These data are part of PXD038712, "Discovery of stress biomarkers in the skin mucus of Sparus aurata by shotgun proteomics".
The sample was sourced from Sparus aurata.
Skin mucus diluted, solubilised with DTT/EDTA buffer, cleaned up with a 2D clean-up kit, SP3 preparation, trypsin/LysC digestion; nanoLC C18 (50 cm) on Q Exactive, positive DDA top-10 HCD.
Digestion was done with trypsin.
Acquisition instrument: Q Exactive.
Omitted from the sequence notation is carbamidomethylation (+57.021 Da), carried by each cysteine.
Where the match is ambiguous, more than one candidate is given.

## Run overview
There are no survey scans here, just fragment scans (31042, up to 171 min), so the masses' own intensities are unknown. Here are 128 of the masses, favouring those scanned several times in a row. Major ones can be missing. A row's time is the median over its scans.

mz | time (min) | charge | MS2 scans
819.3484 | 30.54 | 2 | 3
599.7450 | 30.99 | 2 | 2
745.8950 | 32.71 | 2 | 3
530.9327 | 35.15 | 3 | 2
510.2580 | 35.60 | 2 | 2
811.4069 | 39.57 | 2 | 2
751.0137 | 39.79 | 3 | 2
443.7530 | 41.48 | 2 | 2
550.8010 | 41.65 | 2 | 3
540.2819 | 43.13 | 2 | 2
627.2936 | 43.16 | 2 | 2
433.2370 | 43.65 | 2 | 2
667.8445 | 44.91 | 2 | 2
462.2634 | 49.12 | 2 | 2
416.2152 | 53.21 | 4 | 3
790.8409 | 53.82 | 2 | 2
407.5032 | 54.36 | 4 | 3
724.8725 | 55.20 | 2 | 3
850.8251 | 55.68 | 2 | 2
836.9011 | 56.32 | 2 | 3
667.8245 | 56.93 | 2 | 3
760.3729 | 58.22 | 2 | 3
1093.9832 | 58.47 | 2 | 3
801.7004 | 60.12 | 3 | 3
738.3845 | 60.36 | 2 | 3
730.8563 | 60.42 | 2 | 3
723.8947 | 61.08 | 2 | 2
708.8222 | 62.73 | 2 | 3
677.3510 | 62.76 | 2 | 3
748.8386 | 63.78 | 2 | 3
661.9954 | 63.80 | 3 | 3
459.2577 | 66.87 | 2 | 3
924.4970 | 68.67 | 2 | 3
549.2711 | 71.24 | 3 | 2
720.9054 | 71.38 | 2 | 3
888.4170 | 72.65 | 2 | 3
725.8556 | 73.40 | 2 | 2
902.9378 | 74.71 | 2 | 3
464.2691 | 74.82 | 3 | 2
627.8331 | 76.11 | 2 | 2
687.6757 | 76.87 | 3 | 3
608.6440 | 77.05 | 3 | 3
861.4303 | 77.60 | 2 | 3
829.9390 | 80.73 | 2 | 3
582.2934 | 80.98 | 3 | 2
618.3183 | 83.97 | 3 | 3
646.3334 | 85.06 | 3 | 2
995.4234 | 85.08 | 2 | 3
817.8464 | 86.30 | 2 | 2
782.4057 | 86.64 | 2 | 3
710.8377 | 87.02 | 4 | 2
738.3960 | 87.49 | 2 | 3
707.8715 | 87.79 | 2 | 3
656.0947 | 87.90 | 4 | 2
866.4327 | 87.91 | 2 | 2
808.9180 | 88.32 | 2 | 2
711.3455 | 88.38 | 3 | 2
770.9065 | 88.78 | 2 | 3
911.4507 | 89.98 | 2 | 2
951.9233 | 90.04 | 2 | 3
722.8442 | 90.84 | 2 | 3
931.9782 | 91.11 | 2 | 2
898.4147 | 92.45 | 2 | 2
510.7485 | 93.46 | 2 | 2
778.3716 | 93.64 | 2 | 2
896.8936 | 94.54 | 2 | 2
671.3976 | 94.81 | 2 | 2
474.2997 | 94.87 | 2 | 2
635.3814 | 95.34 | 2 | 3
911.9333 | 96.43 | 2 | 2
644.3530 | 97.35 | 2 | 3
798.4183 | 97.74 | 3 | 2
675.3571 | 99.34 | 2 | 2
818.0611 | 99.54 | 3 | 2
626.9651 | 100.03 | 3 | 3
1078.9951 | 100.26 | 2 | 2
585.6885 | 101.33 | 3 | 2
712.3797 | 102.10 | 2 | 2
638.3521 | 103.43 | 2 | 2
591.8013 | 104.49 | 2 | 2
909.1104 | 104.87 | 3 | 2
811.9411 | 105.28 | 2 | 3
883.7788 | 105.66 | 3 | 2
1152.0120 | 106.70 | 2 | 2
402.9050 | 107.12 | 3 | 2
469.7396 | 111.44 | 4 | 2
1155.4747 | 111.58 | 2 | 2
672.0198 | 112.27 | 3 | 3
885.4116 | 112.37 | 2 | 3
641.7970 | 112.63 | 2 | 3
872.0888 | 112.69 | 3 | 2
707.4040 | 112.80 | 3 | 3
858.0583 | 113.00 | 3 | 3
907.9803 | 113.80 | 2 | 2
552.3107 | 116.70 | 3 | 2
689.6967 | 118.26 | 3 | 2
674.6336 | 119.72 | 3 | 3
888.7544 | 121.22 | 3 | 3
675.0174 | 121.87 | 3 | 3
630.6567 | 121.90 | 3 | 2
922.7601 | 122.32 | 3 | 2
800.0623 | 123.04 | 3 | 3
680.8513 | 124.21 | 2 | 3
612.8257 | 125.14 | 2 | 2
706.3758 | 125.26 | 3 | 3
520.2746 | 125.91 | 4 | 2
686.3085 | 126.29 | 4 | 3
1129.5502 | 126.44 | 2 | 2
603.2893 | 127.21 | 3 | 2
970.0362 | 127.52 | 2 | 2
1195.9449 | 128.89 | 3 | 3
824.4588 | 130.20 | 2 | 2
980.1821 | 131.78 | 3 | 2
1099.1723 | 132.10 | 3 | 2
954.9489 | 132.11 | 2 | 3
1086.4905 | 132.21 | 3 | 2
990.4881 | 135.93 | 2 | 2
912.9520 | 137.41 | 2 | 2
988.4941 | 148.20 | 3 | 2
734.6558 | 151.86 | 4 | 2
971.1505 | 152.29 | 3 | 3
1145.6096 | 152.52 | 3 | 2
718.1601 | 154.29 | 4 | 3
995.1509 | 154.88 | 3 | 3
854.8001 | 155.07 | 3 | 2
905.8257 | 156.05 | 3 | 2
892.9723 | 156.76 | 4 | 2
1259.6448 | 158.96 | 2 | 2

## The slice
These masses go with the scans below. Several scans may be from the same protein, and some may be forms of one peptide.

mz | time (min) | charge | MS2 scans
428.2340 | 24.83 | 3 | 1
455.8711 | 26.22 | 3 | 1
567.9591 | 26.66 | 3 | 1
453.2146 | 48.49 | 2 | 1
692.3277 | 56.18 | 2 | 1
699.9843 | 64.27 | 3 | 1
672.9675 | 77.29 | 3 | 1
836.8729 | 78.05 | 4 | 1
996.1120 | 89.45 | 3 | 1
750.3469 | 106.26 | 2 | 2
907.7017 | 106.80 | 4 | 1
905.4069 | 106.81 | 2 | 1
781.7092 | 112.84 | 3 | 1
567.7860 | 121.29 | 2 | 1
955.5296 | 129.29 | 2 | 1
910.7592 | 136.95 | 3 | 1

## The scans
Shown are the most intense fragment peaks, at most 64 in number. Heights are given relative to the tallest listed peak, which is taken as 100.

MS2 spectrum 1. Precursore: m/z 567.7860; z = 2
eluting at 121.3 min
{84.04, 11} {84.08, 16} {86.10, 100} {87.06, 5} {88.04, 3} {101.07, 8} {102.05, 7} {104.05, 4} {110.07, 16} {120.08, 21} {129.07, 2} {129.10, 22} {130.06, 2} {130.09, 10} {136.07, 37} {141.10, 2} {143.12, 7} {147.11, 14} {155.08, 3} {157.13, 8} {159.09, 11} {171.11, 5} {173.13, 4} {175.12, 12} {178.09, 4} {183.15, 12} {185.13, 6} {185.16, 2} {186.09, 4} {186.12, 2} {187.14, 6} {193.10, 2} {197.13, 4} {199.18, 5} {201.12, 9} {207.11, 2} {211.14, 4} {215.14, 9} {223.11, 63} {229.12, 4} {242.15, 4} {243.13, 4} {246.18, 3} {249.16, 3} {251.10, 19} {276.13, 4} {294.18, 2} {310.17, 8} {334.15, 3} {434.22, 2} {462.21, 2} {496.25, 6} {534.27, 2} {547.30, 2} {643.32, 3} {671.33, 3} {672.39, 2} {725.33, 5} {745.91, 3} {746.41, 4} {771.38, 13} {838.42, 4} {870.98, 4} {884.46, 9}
Peaks accounted for: K-NH3 immonium = 84.08; L/I immonium = 86.10; int GA-CO = 101.07; F immonium = 120.08; int GA = 129.07; y1-H2O = 129.10; y1-NH3 = 130.09; Y immonium = 136.07; int LG-CO = 143.12; y1 = 147.11; W immonium = 159.09; int LG = 171.11; a2 = 223.11; int LGA = 242.15; b2 = 251.10; int GAF = 276.13; y2 = 310.17; int FW = 334.15; y7-NH3++ = 434.22; int GAFW = 462.21; y3 = 496.25; y4 = 643.32; y6 = 771.38; y7 = 884.46
Best candidate: SYLGAFWYK (confidence 0.99)
Source protein: Microfibril-associated glycoprotein 4-like (LOC115578174, A0A671WQ34)

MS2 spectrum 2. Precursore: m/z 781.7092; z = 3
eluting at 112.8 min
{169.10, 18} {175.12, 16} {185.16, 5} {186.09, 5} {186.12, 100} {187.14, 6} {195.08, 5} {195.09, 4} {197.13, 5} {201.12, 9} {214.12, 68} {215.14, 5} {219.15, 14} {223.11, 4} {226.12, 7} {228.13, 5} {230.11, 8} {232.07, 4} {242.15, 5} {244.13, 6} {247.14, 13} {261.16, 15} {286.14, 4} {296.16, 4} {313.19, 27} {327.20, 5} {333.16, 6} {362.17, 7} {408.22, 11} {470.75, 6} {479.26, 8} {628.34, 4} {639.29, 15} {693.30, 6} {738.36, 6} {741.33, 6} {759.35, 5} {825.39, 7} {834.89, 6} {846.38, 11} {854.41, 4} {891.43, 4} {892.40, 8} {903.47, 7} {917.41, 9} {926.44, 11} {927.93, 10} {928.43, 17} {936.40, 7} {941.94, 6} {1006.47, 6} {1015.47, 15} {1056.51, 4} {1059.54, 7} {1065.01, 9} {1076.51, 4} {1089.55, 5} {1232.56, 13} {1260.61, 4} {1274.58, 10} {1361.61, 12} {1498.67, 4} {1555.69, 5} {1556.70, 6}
Peaks accounted for: none
Best candidate: none found

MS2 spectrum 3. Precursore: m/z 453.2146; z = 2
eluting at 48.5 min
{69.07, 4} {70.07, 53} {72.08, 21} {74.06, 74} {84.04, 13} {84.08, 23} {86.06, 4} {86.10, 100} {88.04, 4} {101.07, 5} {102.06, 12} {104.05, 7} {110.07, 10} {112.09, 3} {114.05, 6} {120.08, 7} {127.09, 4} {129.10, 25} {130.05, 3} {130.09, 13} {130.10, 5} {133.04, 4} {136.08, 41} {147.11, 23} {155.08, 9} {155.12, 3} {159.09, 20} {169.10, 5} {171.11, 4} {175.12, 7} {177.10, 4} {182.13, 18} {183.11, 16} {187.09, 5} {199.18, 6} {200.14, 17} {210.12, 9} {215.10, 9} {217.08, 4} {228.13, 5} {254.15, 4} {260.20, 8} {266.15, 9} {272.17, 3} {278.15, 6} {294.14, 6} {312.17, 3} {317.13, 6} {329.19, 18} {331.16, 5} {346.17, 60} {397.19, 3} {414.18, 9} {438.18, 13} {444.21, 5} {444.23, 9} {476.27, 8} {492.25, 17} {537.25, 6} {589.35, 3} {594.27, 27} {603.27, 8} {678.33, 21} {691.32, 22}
Peaks accounted for: P immonium = 70.07; V immonium = 72.08; T immonium = 74.06; K-NH3 immonium = 84.08; a1 = 86.06; M immonium = 104.05; b1 = 114.05; y1-H2O = 129.10; y1-NH3 = 130.09; C(cam) immonium = 133.04; y1 = 147.11; b2 = 215.10; int PGV = 254.15; y2 = 278.15; b3-H2O = 294.14; int GVC = 317.13; y6++ = 346.17; int PGVC = 414.18; y3 = 438.18; precursor-H2O++ = 444.21; y4 = 537.25; y5 = 594.27; y6 = 691.32
Best candidate: (ac)-ATPGVCMK (confidence 0.99)
Source protein: Zgc:136872 (LOC115565930, A0A671WTC6)

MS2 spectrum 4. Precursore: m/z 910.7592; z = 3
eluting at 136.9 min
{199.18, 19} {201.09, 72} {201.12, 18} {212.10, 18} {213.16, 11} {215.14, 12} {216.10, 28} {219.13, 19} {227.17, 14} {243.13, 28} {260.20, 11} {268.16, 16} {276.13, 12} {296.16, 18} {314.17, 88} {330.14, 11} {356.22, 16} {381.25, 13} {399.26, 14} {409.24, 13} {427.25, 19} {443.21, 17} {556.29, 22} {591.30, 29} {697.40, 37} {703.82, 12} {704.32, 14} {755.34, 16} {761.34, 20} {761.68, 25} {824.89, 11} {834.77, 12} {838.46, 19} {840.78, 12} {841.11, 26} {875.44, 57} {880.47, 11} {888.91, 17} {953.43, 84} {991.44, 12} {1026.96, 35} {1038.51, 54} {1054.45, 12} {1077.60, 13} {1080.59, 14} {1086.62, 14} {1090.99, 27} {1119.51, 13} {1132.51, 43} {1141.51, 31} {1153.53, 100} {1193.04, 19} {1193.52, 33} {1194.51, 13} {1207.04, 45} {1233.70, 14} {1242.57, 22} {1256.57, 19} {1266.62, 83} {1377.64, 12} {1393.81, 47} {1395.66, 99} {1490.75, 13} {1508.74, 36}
Peaks accounted for: y2-H2O = 201.12; y2 = 219.13; b13++ = 703.82; b13++ M+1 = 704.32; b17++ = 888.91; b18++ = 953.43; b9 = 991.44; b19++ = 1026.96; b20++ = 1090.99; b21-H2O++ = 1132.51; b21++ = 1141.51; b22++ = 1207.04; b23++ = 1256.57
Best candidate: RFISAADDDSDGRIGAEEFQTMVLS (confidence 0.90)
Source protein: Parvalbumin (pvalb9, A0A671W1T1)
Looks chimeric with: EALIEIDYGNLSEDLK (2+), giving b2 = 201.09; y2 = 260.20; b3 = 314.17; b4 = 427.25; b5 = 556.29; y5 = 591.30; y8 = 875.44; y9 = 1038.51; y10 = 1153.53; y11 = 1266.62; y12 = 1395.66; y13 = 1508.74

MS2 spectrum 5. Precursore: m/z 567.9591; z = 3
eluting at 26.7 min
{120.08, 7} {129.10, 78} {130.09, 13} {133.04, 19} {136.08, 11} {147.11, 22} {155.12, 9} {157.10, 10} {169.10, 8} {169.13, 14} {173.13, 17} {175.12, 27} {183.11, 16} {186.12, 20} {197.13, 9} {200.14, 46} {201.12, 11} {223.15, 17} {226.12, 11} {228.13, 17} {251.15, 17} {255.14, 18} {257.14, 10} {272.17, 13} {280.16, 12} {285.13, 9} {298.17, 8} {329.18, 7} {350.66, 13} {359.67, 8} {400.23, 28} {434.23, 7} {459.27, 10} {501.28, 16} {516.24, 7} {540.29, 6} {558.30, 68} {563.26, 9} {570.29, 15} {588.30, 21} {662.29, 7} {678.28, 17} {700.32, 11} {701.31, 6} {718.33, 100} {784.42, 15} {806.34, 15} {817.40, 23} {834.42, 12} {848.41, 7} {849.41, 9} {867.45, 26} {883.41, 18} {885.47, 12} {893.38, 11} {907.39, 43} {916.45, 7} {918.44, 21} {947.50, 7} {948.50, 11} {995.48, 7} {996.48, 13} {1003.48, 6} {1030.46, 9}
Peaks accounted for: C(cam) immonium = 133.04; int AP = 169.10; int PV-CO = 169.13; int VT-CO = 173.13; y1 = 175.12; b2-NH3 = 183.11; int PV = 197.13; b2 = 200.14; int VT = 201.12; int GAP = 226.12; y2-NH3 = 255.14; y2 = 272.17; int TPV-H2O = 280.16; int TPV = 298.17; y7-H2O++ = 350.66; y7++ = 359.67; y4 = 400.23; b9-H2O++ = 434.23; y5 = 501.28; y6-H2O = 540.29; y6 = 558.30; b6-H2O = 570.29; b6 = 588.30; y7-H2O = 700.32; y7 = 718.33; b8 = 784.42; y8 = 817.40; b9-H2O = 867.45; b9 = 885.47; y9 = 918.44
Best candidate: AKTEGTPVTVCGTGAPR (confidence 0.99)
Source protein: GDP-L-fucose synthase (GFUS, A0A671VRG1)
Looks chimeric with: NLTQDEMQR (2+), giving b2 = 228.13; b3 = 329.18; y4 = 563.26; y5 = 678.28; b6 = 701.31; y6 = 806.34; y7 = 907.39

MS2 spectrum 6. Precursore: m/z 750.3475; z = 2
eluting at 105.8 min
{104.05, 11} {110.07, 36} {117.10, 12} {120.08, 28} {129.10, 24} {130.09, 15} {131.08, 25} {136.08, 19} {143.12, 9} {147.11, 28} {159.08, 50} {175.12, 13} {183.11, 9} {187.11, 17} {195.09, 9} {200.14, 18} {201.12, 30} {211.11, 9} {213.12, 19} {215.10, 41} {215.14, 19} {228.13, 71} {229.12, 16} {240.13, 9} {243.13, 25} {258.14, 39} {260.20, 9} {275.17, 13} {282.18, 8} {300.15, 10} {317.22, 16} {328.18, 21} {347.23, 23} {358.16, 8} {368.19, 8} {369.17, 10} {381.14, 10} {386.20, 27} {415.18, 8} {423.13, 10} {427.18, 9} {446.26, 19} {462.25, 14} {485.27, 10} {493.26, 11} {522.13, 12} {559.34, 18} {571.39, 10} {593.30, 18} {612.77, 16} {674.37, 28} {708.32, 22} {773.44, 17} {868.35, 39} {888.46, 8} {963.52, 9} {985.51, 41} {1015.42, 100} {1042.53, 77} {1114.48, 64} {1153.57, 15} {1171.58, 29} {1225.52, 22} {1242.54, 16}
Peaks accounted for: M immonium = 104.05; F immonium = 120.08; y1-H2O = 129.10; y1-NH3 = 130.09; a2 = 131.08; y1 = 147.11; b2 = 159.08; int SL-H2O = 183.11; int VQ-CO = 200.14; int SL = 201.12; int VQ = 228.13; b3-H2O = 240.13; b3 = 258.14; y2 = 260.20; y3 = 347.23; b4-H2O = 368.19; b4-NH3 = 369.17; b4 = 386.20; int FCD = 423.13; y4 = 462.25; b5 = 485.27; int CDMD = 522.13; y5 = 593.30; y10-H2O++ = 612.77; y6 = 708.32; y7 = 868.35; y8 = 1015.42; y9 = 1114.48; y10-NH3 = 1225.52; y10 = 1242.54
Best candidate: SAVQVFCDMDSLK (confidence 0.99)
Source protein: Microfibril-associated glycoprotein 4-like (LOC115578174, A0A671WQ34)

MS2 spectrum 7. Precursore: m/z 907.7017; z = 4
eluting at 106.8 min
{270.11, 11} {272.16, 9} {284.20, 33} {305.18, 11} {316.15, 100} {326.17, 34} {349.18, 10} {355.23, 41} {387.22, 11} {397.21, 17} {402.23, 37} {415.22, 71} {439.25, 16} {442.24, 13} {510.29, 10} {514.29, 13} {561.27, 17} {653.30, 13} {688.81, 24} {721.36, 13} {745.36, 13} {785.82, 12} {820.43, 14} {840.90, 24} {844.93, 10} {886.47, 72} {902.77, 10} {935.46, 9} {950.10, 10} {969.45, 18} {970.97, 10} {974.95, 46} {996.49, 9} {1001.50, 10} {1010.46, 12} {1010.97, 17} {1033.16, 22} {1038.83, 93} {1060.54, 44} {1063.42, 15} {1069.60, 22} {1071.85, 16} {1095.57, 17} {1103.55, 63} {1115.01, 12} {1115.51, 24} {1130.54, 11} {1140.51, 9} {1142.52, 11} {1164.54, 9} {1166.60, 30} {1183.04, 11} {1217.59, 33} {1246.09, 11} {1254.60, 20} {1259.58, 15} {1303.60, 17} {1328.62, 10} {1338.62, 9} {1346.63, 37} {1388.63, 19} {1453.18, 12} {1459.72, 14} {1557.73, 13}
Peaks accounted for: int PGD = 270.11; y3 = 305.18; b3 = 316.15; int PID = 326.17; a4 = 387.22; b4-H2O = 397.21; b4 = 415.22; int PIDI = 439.25; y4 = 442.24; int PIDIA = 510.29; b5 = 514.29; int PGDYK = 561.27; y8 = 886.47; y17++ = 974.95; y9 = 1001.50; y18++ = 1010.46; y18++ M+1 = 1010.97; y28+++ = 1038.83; y29+++ = 1071.85; y20-H2O++ = 1115.51; y10 = 1130.54; y22++ = 1246.09; y11 = 1259.58; y24++ = 1338.62; y12 = 1388.63; y28++ = 1557.73
Best candidate: SVEVVPIDIANKDEVAPGDYKEEEDPSLFHSAK (confidence 0.90)
Source protein: Phosphatidylinositol transfer protein beta isoform (pitpnb, A0A671UGX7)
Looks chimeric with: AIVAIENPADVCVISSR (2+), giving b3 = 284.20; y3 = 349.18; b4 = 355.23; y6 = 721.36; y7 = 820.43; y8 = 935.46; y10 = 1103.55; y11 = 1217.59; y12 = 1346.63; y13 = 1459.72

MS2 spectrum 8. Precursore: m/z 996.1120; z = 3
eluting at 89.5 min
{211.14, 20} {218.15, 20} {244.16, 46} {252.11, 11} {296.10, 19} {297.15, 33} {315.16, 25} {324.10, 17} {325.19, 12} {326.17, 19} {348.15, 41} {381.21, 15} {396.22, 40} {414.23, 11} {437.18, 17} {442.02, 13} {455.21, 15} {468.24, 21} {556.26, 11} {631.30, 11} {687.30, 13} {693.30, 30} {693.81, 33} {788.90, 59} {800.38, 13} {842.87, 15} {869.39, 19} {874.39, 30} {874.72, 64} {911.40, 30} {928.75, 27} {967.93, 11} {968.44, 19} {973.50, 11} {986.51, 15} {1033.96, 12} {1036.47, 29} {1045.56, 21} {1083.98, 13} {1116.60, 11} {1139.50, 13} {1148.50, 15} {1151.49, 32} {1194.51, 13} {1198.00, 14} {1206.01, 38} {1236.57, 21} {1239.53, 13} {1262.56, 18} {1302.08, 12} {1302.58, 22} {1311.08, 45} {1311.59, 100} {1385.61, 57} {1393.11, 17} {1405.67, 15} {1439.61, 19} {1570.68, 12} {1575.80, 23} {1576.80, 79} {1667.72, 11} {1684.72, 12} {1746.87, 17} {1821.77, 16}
Peaks accounted for: y2 = 218.15; int PID = 326.17; b3-H2O = 348.15; y3 = 381.21; int HNGQ = 437.18; int PIDE = 455.21; y4 = 468.24; int PIDET = 556.26; y5 = 631.30; int PIDETM = 687.30; y12++ = 693.30; y12++ M+1 = 693.81; y15++ = 842.87; y23+++ = 874.39; y23+++ M+1 = 874.72; y16++ = 911.40; y24+++ = 928.75; y17++ = 967.93; y17++ M+1 = 968.44; y9 = 1036.47; y19++ = 1083.98; y20-H2O++ = 1139.50; y20++ = 1148.50; y10 = 1151.49; y21++ = 1206.01; y22++ = 1262.56; y23-H2O++ = 1302.08; y23-H2O++ M+1 = 1302.58; y23++ = 1311.08; y23++ M+1 = 1311.59; y12 = 1385.61; y14 = 1570.68; y15 = 1684.72; y16 = 1821.77
Best candidate: TTYPIDETMIHNGQPHDSNFGYSYAK (confidence 0.99)
Source protein: GDP-L-fucose synthase (GFUS, A0A671VRG1)

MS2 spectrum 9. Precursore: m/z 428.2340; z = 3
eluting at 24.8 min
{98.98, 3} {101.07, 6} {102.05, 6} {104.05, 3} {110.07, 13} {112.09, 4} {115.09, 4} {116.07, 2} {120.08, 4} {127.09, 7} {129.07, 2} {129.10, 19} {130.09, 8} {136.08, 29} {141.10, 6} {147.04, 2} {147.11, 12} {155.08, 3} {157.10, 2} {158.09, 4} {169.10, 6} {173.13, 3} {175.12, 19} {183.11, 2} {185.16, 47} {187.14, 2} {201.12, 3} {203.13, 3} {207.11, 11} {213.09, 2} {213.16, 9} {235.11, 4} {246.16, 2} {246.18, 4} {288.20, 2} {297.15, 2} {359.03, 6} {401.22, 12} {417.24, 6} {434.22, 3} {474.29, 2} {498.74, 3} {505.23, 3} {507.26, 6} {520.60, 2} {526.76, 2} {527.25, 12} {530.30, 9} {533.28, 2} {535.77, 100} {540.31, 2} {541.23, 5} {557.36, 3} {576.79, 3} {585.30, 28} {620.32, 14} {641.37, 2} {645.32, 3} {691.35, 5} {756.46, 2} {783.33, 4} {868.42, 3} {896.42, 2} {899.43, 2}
Peaks accounted for: Q immonium = 101.07; R-NH3 immonium = 112.09; int GP-CO = 127.09; int VG-CO = 129.10; int GP = 155.08; int VG = 157.10; y1-NH3 = 158.09; y1 = 175.12; a2 = 185.16; int PD = 213.09; b2 = 213.16; y2 = 288.20; y6++ = 401.22; y8-NH3++ = 498.74; y8++ = 507.26; y9-H2O++ = 526.76; y9-NH3++ = 527.25; y4 = 530.30; y9++ = 535.77; y10-NH3++ = 576.79; y10++ = 585.30; y5 = 645.32; y7-NH3 = 899.43
Best candidate: LVGPDRDQNIR (confidence 0.99)
Source protein: Cell cycle associated protein 1b (CAPRIN1, A0A671X9Y5)
Looks chimeric with: YASVCVR (2+), giving b2 = 235.11; y3 = 434.22; y4 = 533.28; y5 = 620.32; y6 = 691.35

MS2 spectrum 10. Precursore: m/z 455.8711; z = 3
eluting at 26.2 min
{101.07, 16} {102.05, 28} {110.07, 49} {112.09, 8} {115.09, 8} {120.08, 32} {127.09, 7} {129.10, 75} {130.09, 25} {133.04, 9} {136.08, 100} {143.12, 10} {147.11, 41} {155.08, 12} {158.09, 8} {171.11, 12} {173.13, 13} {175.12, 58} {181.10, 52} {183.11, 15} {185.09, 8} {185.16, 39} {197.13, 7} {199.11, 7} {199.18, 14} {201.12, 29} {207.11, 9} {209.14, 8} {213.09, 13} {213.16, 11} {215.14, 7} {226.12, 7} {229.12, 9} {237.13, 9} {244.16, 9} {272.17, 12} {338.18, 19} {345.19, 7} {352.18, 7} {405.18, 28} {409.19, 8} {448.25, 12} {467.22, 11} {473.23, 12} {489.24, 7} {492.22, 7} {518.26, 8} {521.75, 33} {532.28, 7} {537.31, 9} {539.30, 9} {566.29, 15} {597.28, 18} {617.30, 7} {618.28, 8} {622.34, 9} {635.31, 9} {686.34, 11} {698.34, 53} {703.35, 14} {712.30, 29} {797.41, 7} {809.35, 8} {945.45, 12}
Peaks accounted for: Q immonium = 101.07; E immonium = 102.05; H immonium = 110.07; R-NH3 immonium = 112.09; C(cam) immonium = 133.04; Y immonium = 136.08; y1-NH3 = 158.09; y1 = 175.12; y2 = 338.18; y5++ = 352.18; y3 = 467.22; y8++ = 473.23; y9++ = 521.75; y4 = 566.29; y5 = 703.35; y8 = 945.45
Best candidate: YCPGGQHVEYR (confidence 0.99)
Source protein: VRK serine/threonine kinase 3 (vrk3, A0A671YKY3)

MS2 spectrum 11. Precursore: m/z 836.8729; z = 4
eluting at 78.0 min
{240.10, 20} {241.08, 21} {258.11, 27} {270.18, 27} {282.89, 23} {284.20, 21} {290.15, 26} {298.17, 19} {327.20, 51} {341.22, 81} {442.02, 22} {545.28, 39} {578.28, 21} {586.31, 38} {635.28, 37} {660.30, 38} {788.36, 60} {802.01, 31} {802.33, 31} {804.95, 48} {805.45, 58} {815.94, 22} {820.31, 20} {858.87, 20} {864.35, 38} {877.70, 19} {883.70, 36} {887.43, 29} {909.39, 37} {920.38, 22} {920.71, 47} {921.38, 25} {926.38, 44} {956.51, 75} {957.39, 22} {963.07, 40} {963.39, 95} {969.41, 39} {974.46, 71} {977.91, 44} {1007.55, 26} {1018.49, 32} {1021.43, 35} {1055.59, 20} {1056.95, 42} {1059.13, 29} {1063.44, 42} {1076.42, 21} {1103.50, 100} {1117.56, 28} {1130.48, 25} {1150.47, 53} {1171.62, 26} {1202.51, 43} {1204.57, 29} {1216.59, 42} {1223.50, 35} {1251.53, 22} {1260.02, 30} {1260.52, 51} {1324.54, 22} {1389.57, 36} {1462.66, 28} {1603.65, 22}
Peaks accounted for: int VLG = 270.18; b3 = 284.20; b4 = 341.22; y5 = 635.28; y22+++ = 802.01; y14++ = 802.33; y15++ = 858.87; y7 = 864.35; y16++ = 909.39; y25+++ = 926.38; y17-NH3++ = 969.41; y17++ = 977.91; y19++ = 1056.95; y9 = 1063.44; y20++ = 1130.48; y10 = 1150.47; y22++ = 1202.51; y23++ = 1260.02; y23++ M+1 = 1260.52; y24++ = 1324.54; y14 = 1603.65
Best candidate: AVLGVQEEDGSFSAHTLSNDHSAQNDEEMAR (confidence 0.99)
Source protein: [Pyruvate dehydrogenase [acetyl-transferring]]-phosphatase 1, mitochondrial (PDP1, A0A671UHC1)
Looks chimeric with: LVNMLESVQDNQQR (2+), giving b3 = 327.20; y4 = 545.28; y5 = 660.30; y6 = 788.36; y7 = 887.43; y8 = 974.46; y9 = 1103.50; y10 = 1216.59

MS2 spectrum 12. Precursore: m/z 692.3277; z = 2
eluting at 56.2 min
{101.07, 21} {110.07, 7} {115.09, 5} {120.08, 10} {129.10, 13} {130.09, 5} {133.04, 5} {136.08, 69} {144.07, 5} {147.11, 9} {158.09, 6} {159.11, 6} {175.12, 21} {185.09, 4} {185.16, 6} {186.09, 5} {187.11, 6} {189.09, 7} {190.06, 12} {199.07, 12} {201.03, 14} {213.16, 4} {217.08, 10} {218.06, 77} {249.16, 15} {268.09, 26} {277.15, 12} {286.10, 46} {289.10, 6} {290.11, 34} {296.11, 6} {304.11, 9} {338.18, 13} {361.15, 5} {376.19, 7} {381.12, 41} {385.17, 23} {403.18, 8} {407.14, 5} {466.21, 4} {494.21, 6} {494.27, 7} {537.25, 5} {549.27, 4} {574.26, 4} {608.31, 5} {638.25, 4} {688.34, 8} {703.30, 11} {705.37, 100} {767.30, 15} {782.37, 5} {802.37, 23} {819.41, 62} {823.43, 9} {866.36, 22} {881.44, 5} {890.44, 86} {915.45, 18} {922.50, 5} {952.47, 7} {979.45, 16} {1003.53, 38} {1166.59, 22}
Peaks accounted for: C(cam) immonium = 133.04; Y immonium = 136.08; y1-NH3 = 158.09; y1 = 175.12; int AN = 186.09; a2 = 190.06; b2 = 218.06; int YL-CO = 249.16; int YL = 277.15; y2 = 338.18; b3 = 381.12; a4 = 466.21; b4 = 494.21; y4 = 494.27; y5 = 608.31; y6-NH3 = 688.34; y6 = 705.37; y7 = 819.41; y8 = 890.44; y9 = 1003.53; y10 = 1166.59
Best candidate: GCYLANPNGVYR (confidence 0.99)
Source protein: Microfibril-associated glycoprotein 4-like (LOC115578174, A0A671WQ34)

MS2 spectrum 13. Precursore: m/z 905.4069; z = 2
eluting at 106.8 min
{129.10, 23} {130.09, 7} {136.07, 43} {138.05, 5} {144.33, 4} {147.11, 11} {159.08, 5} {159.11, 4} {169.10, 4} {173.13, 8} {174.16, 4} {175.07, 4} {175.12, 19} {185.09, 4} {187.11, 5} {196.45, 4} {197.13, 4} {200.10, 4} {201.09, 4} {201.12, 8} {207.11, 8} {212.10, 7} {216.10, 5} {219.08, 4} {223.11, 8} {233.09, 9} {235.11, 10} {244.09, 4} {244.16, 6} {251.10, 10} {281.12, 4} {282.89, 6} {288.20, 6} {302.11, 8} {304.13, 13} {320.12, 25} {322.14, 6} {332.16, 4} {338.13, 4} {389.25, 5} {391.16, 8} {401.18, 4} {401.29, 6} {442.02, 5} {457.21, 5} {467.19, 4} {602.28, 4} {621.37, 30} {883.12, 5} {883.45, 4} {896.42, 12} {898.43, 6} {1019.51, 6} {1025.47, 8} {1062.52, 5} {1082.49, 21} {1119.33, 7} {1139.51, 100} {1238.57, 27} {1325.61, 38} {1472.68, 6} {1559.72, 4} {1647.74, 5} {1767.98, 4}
Peaks accounted for: Y immonium = 136.07; int SV-CO = 159.11; int SV-H2O = 169.10; int SS = 175.07; y1 = 175.12; int SV = 187.11; int SF-CO = 207.11; a2 = 223.11; b2-H2O = 233.09; int SF = 235.11; int GGE = 244.09; b2 = 251.10; y2 = 288.20; int SSF-H2O = 304.13; b3-H2O = 320.12; int SSF = 322.14; b3 = 338.13; y3 = 401.29; b4-H2O = 467.19; y5 = 621.37; y7 = 896.42; y8 = 1025.47; y9 = 1082.49; y10 = 1139.51; y11 = 1238.57; y12 = 1325.61; y13 = 1472.68; y14 = 1559.72
Best candidate: YSSFSVGGECDGYLLR (confidence 0.99)
Source protein: Microfibril-associated glycoprotein 4-like (LOC115578174, A0A671WQ34)

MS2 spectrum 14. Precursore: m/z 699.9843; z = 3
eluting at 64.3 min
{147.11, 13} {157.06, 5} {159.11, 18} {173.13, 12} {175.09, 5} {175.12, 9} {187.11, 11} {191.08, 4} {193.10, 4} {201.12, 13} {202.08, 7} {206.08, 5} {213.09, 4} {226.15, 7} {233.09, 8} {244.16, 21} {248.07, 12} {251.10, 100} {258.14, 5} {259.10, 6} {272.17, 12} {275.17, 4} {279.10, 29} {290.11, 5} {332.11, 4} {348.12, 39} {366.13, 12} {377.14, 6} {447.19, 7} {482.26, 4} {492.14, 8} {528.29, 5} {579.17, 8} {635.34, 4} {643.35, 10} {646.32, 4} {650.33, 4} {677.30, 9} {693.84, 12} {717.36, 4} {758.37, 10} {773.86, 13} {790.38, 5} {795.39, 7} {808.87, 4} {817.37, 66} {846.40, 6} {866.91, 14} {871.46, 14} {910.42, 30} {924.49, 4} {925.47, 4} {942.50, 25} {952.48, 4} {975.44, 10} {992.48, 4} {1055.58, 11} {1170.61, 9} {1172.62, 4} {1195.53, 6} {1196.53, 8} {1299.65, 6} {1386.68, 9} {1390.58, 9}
Peaks accounted for: y1 = 147.11; int SV-CO = 159.11; int SV = 187.11; y2-H2O = 226.15; y2 = 244.16; int SC = 248.07; a2 = 251.10; b2 = 279.10; int SED = 332.11; b3-H2O = 348.12; b3 = 366.13; b4-H2O = 447.19; int CSED = 492.14; y9++ = 528.29; y5 = 643.35; y11++ = 650.33; y12++ = 693.84; y6 = 758.37; y13++ = 773.86; y14++ = 817.37; y15++ = 866.91; y7 = 871.46; y16++ = 910.42; y8-H2O = 924.49; y8-NH3 = 925.47; y8 = 942.50; y9 = 1055.58; y10 = 1170.61; y11 = 1299.65; y12 = 1386.68
Best candidate: DYSVSCSEDIAIDRENPK (confidence 0.99)
Source protein: N-acetylgalactosamine kinase (GALK2, A0A671VW61)

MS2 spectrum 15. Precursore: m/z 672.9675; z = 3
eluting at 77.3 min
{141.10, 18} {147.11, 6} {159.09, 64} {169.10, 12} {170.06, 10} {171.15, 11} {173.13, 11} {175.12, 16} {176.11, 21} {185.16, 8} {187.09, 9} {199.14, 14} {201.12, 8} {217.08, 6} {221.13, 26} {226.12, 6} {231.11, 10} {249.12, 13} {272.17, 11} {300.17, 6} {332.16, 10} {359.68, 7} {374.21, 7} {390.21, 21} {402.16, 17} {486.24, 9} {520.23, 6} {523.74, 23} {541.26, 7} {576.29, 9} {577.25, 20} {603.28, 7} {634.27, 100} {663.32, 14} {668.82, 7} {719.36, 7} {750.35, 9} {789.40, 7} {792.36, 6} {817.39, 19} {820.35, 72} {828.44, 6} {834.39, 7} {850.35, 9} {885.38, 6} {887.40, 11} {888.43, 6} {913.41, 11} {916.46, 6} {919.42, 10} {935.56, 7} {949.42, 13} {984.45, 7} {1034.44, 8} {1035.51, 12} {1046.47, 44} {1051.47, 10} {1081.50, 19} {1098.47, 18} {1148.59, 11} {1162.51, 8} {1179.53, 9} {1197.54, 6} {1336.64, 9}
Peaks accounted for: W immonium = 159.09; y1 = 175.12; a2 = 221.13; b2-H2O = 231.11; b2 = 249.12; b3-H2O = 332.16; y7-NH3++ = 402.16; y4 = 520.23; y5 = 577.25; y6 = 634.27; y7 = 820.35; y8 = 919.42; y9 = 1034.44; b9 = 1098.47; y10 = 1162.51; b10-H2O = 1179.53; b10 = 1197.54
Best candidate: FTTFDKDQDVWGGNCAR (confidence 0.99)
Source protein: Microfibril-associated glycoprotein 4-like (LOC115578174, A0A671WQ34)

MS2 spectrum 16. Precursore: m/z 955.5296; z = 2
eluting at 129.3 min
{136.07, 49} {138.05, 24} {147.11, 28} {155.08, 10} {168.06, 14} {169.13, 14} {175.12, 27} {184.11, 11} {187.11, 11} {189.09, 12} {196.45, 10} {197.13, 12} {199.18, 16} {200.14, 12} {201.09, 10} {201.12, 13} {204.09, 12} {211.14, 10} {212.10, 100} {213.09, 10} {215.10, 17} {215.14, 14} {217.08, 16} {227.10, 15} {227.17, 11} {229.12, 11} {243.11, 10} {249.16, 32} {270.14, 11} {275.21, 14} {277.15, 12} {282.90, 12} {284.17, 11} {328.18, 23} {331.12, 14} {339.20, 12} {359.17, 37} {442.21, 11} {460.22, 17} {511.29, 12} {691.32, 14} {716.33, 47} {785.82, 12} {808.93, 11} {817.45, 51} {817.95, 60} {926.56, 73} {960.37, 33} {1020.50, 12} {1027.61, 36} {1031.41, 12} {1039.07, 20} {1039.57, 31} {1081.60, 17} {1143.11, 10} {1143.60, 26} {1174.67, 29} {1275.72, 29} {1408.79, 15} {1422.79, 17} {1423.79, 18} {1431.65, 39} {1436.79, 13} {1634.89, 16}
Peaks accounted for: Y immonium = 136.07; y1 = 147.11; a2 = 249.16; y2 = 275.21; b2 = 277.15; int PLQ = 339.20; int PNF = 359.17; int PNFT = 460.22; y14-NH3++ = 808.93; y14++ = 817.45; y14++ M+1 = 817.95; y8 = 926.56; y9 = 1027.61; y10 = 1174.67; y11 = 1275.72; y12 = 1422.79; y12 M+1 = 1423.79
Best candidate: YLPNFTFTPLQEAIKK (confidence 0.90)
Source protein: GDP-L-fucose synthase (GFUS, A0A671VRG1)

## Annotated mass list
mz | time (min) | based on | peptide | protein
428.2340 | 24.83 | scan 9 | LVGPDRDQNIR | CAPRIN1
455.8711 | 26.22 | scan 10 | YCPGGQHVEYR | vrk3
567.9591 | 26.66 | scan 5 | AKTEGTPVTVCGTGAPR | GFUS
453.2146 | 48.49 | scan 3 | (ac)-ATPGVCMK | Zgc:136872 (A0A671WTC6)
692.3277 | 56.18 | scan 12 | GCYLANPNGVYR | Microfibril-associated glycoprotein 4-like (A0A671WQ34)
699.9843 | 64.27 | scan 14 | DYSVSCSEDIAIDRENPK | GALK2
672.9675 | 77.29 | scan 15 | FTTFDKDQDVWGGNCAR | Microfibril-associated glycoprotein 4-like (A0A671WQ34)
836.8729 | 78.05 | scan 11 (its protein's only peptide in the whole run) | AVLGVQEEDGSFSAHTLSNDHSAQNDEEMAR | PDP1 (rests on one peptide)
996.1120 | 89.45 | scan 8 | TTYPIDETMIHNGQPHDSNFGYSYAK | GFUS
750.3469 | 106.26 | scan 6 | SAVQVFCDMDSLK | Microfibril-associated glycoprotein 4-like (A0A671WQ34)
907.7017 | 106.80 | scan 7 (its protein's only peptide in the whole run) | SVEVVPIDIANKDEVAPGDYKEEEDPSLFHSAK | pitpnb (rests on one peptide)
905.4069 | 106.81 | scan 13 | YSSFSVGGECDGYLLR | Microfibril-associated glycoprotein 4-like (A0A671WQ34)
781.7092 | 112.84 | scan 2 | unknown | -
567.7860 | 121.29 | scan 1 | SYLGAFWYK | Microfibril-associated glycoprotein 4-like (A0A671WQ34)
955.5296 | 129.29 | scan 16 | YLPNFTFTPLQEAIKK | GFUS
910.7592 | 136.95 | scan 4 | RFISAADDDSDGRIGAEEFQTMVLS | pvalb9

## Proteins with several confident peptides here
- Scans 1, 6, 12, 13 and 15: 5 peptides of Microfibril-associated glycoprotein 4-like (LOC115578174, A0A671WQ34). These scans cover residues 49-61, 129-144 and 165-202 of its 237 residues.
- Scans 5, 8 and 16: 3 peptides of GDP-L-fucose synthase (GFUS, A0A671VRG1). These scans cover residues 175-200, 251-267 and 345-360 of its 374 residues.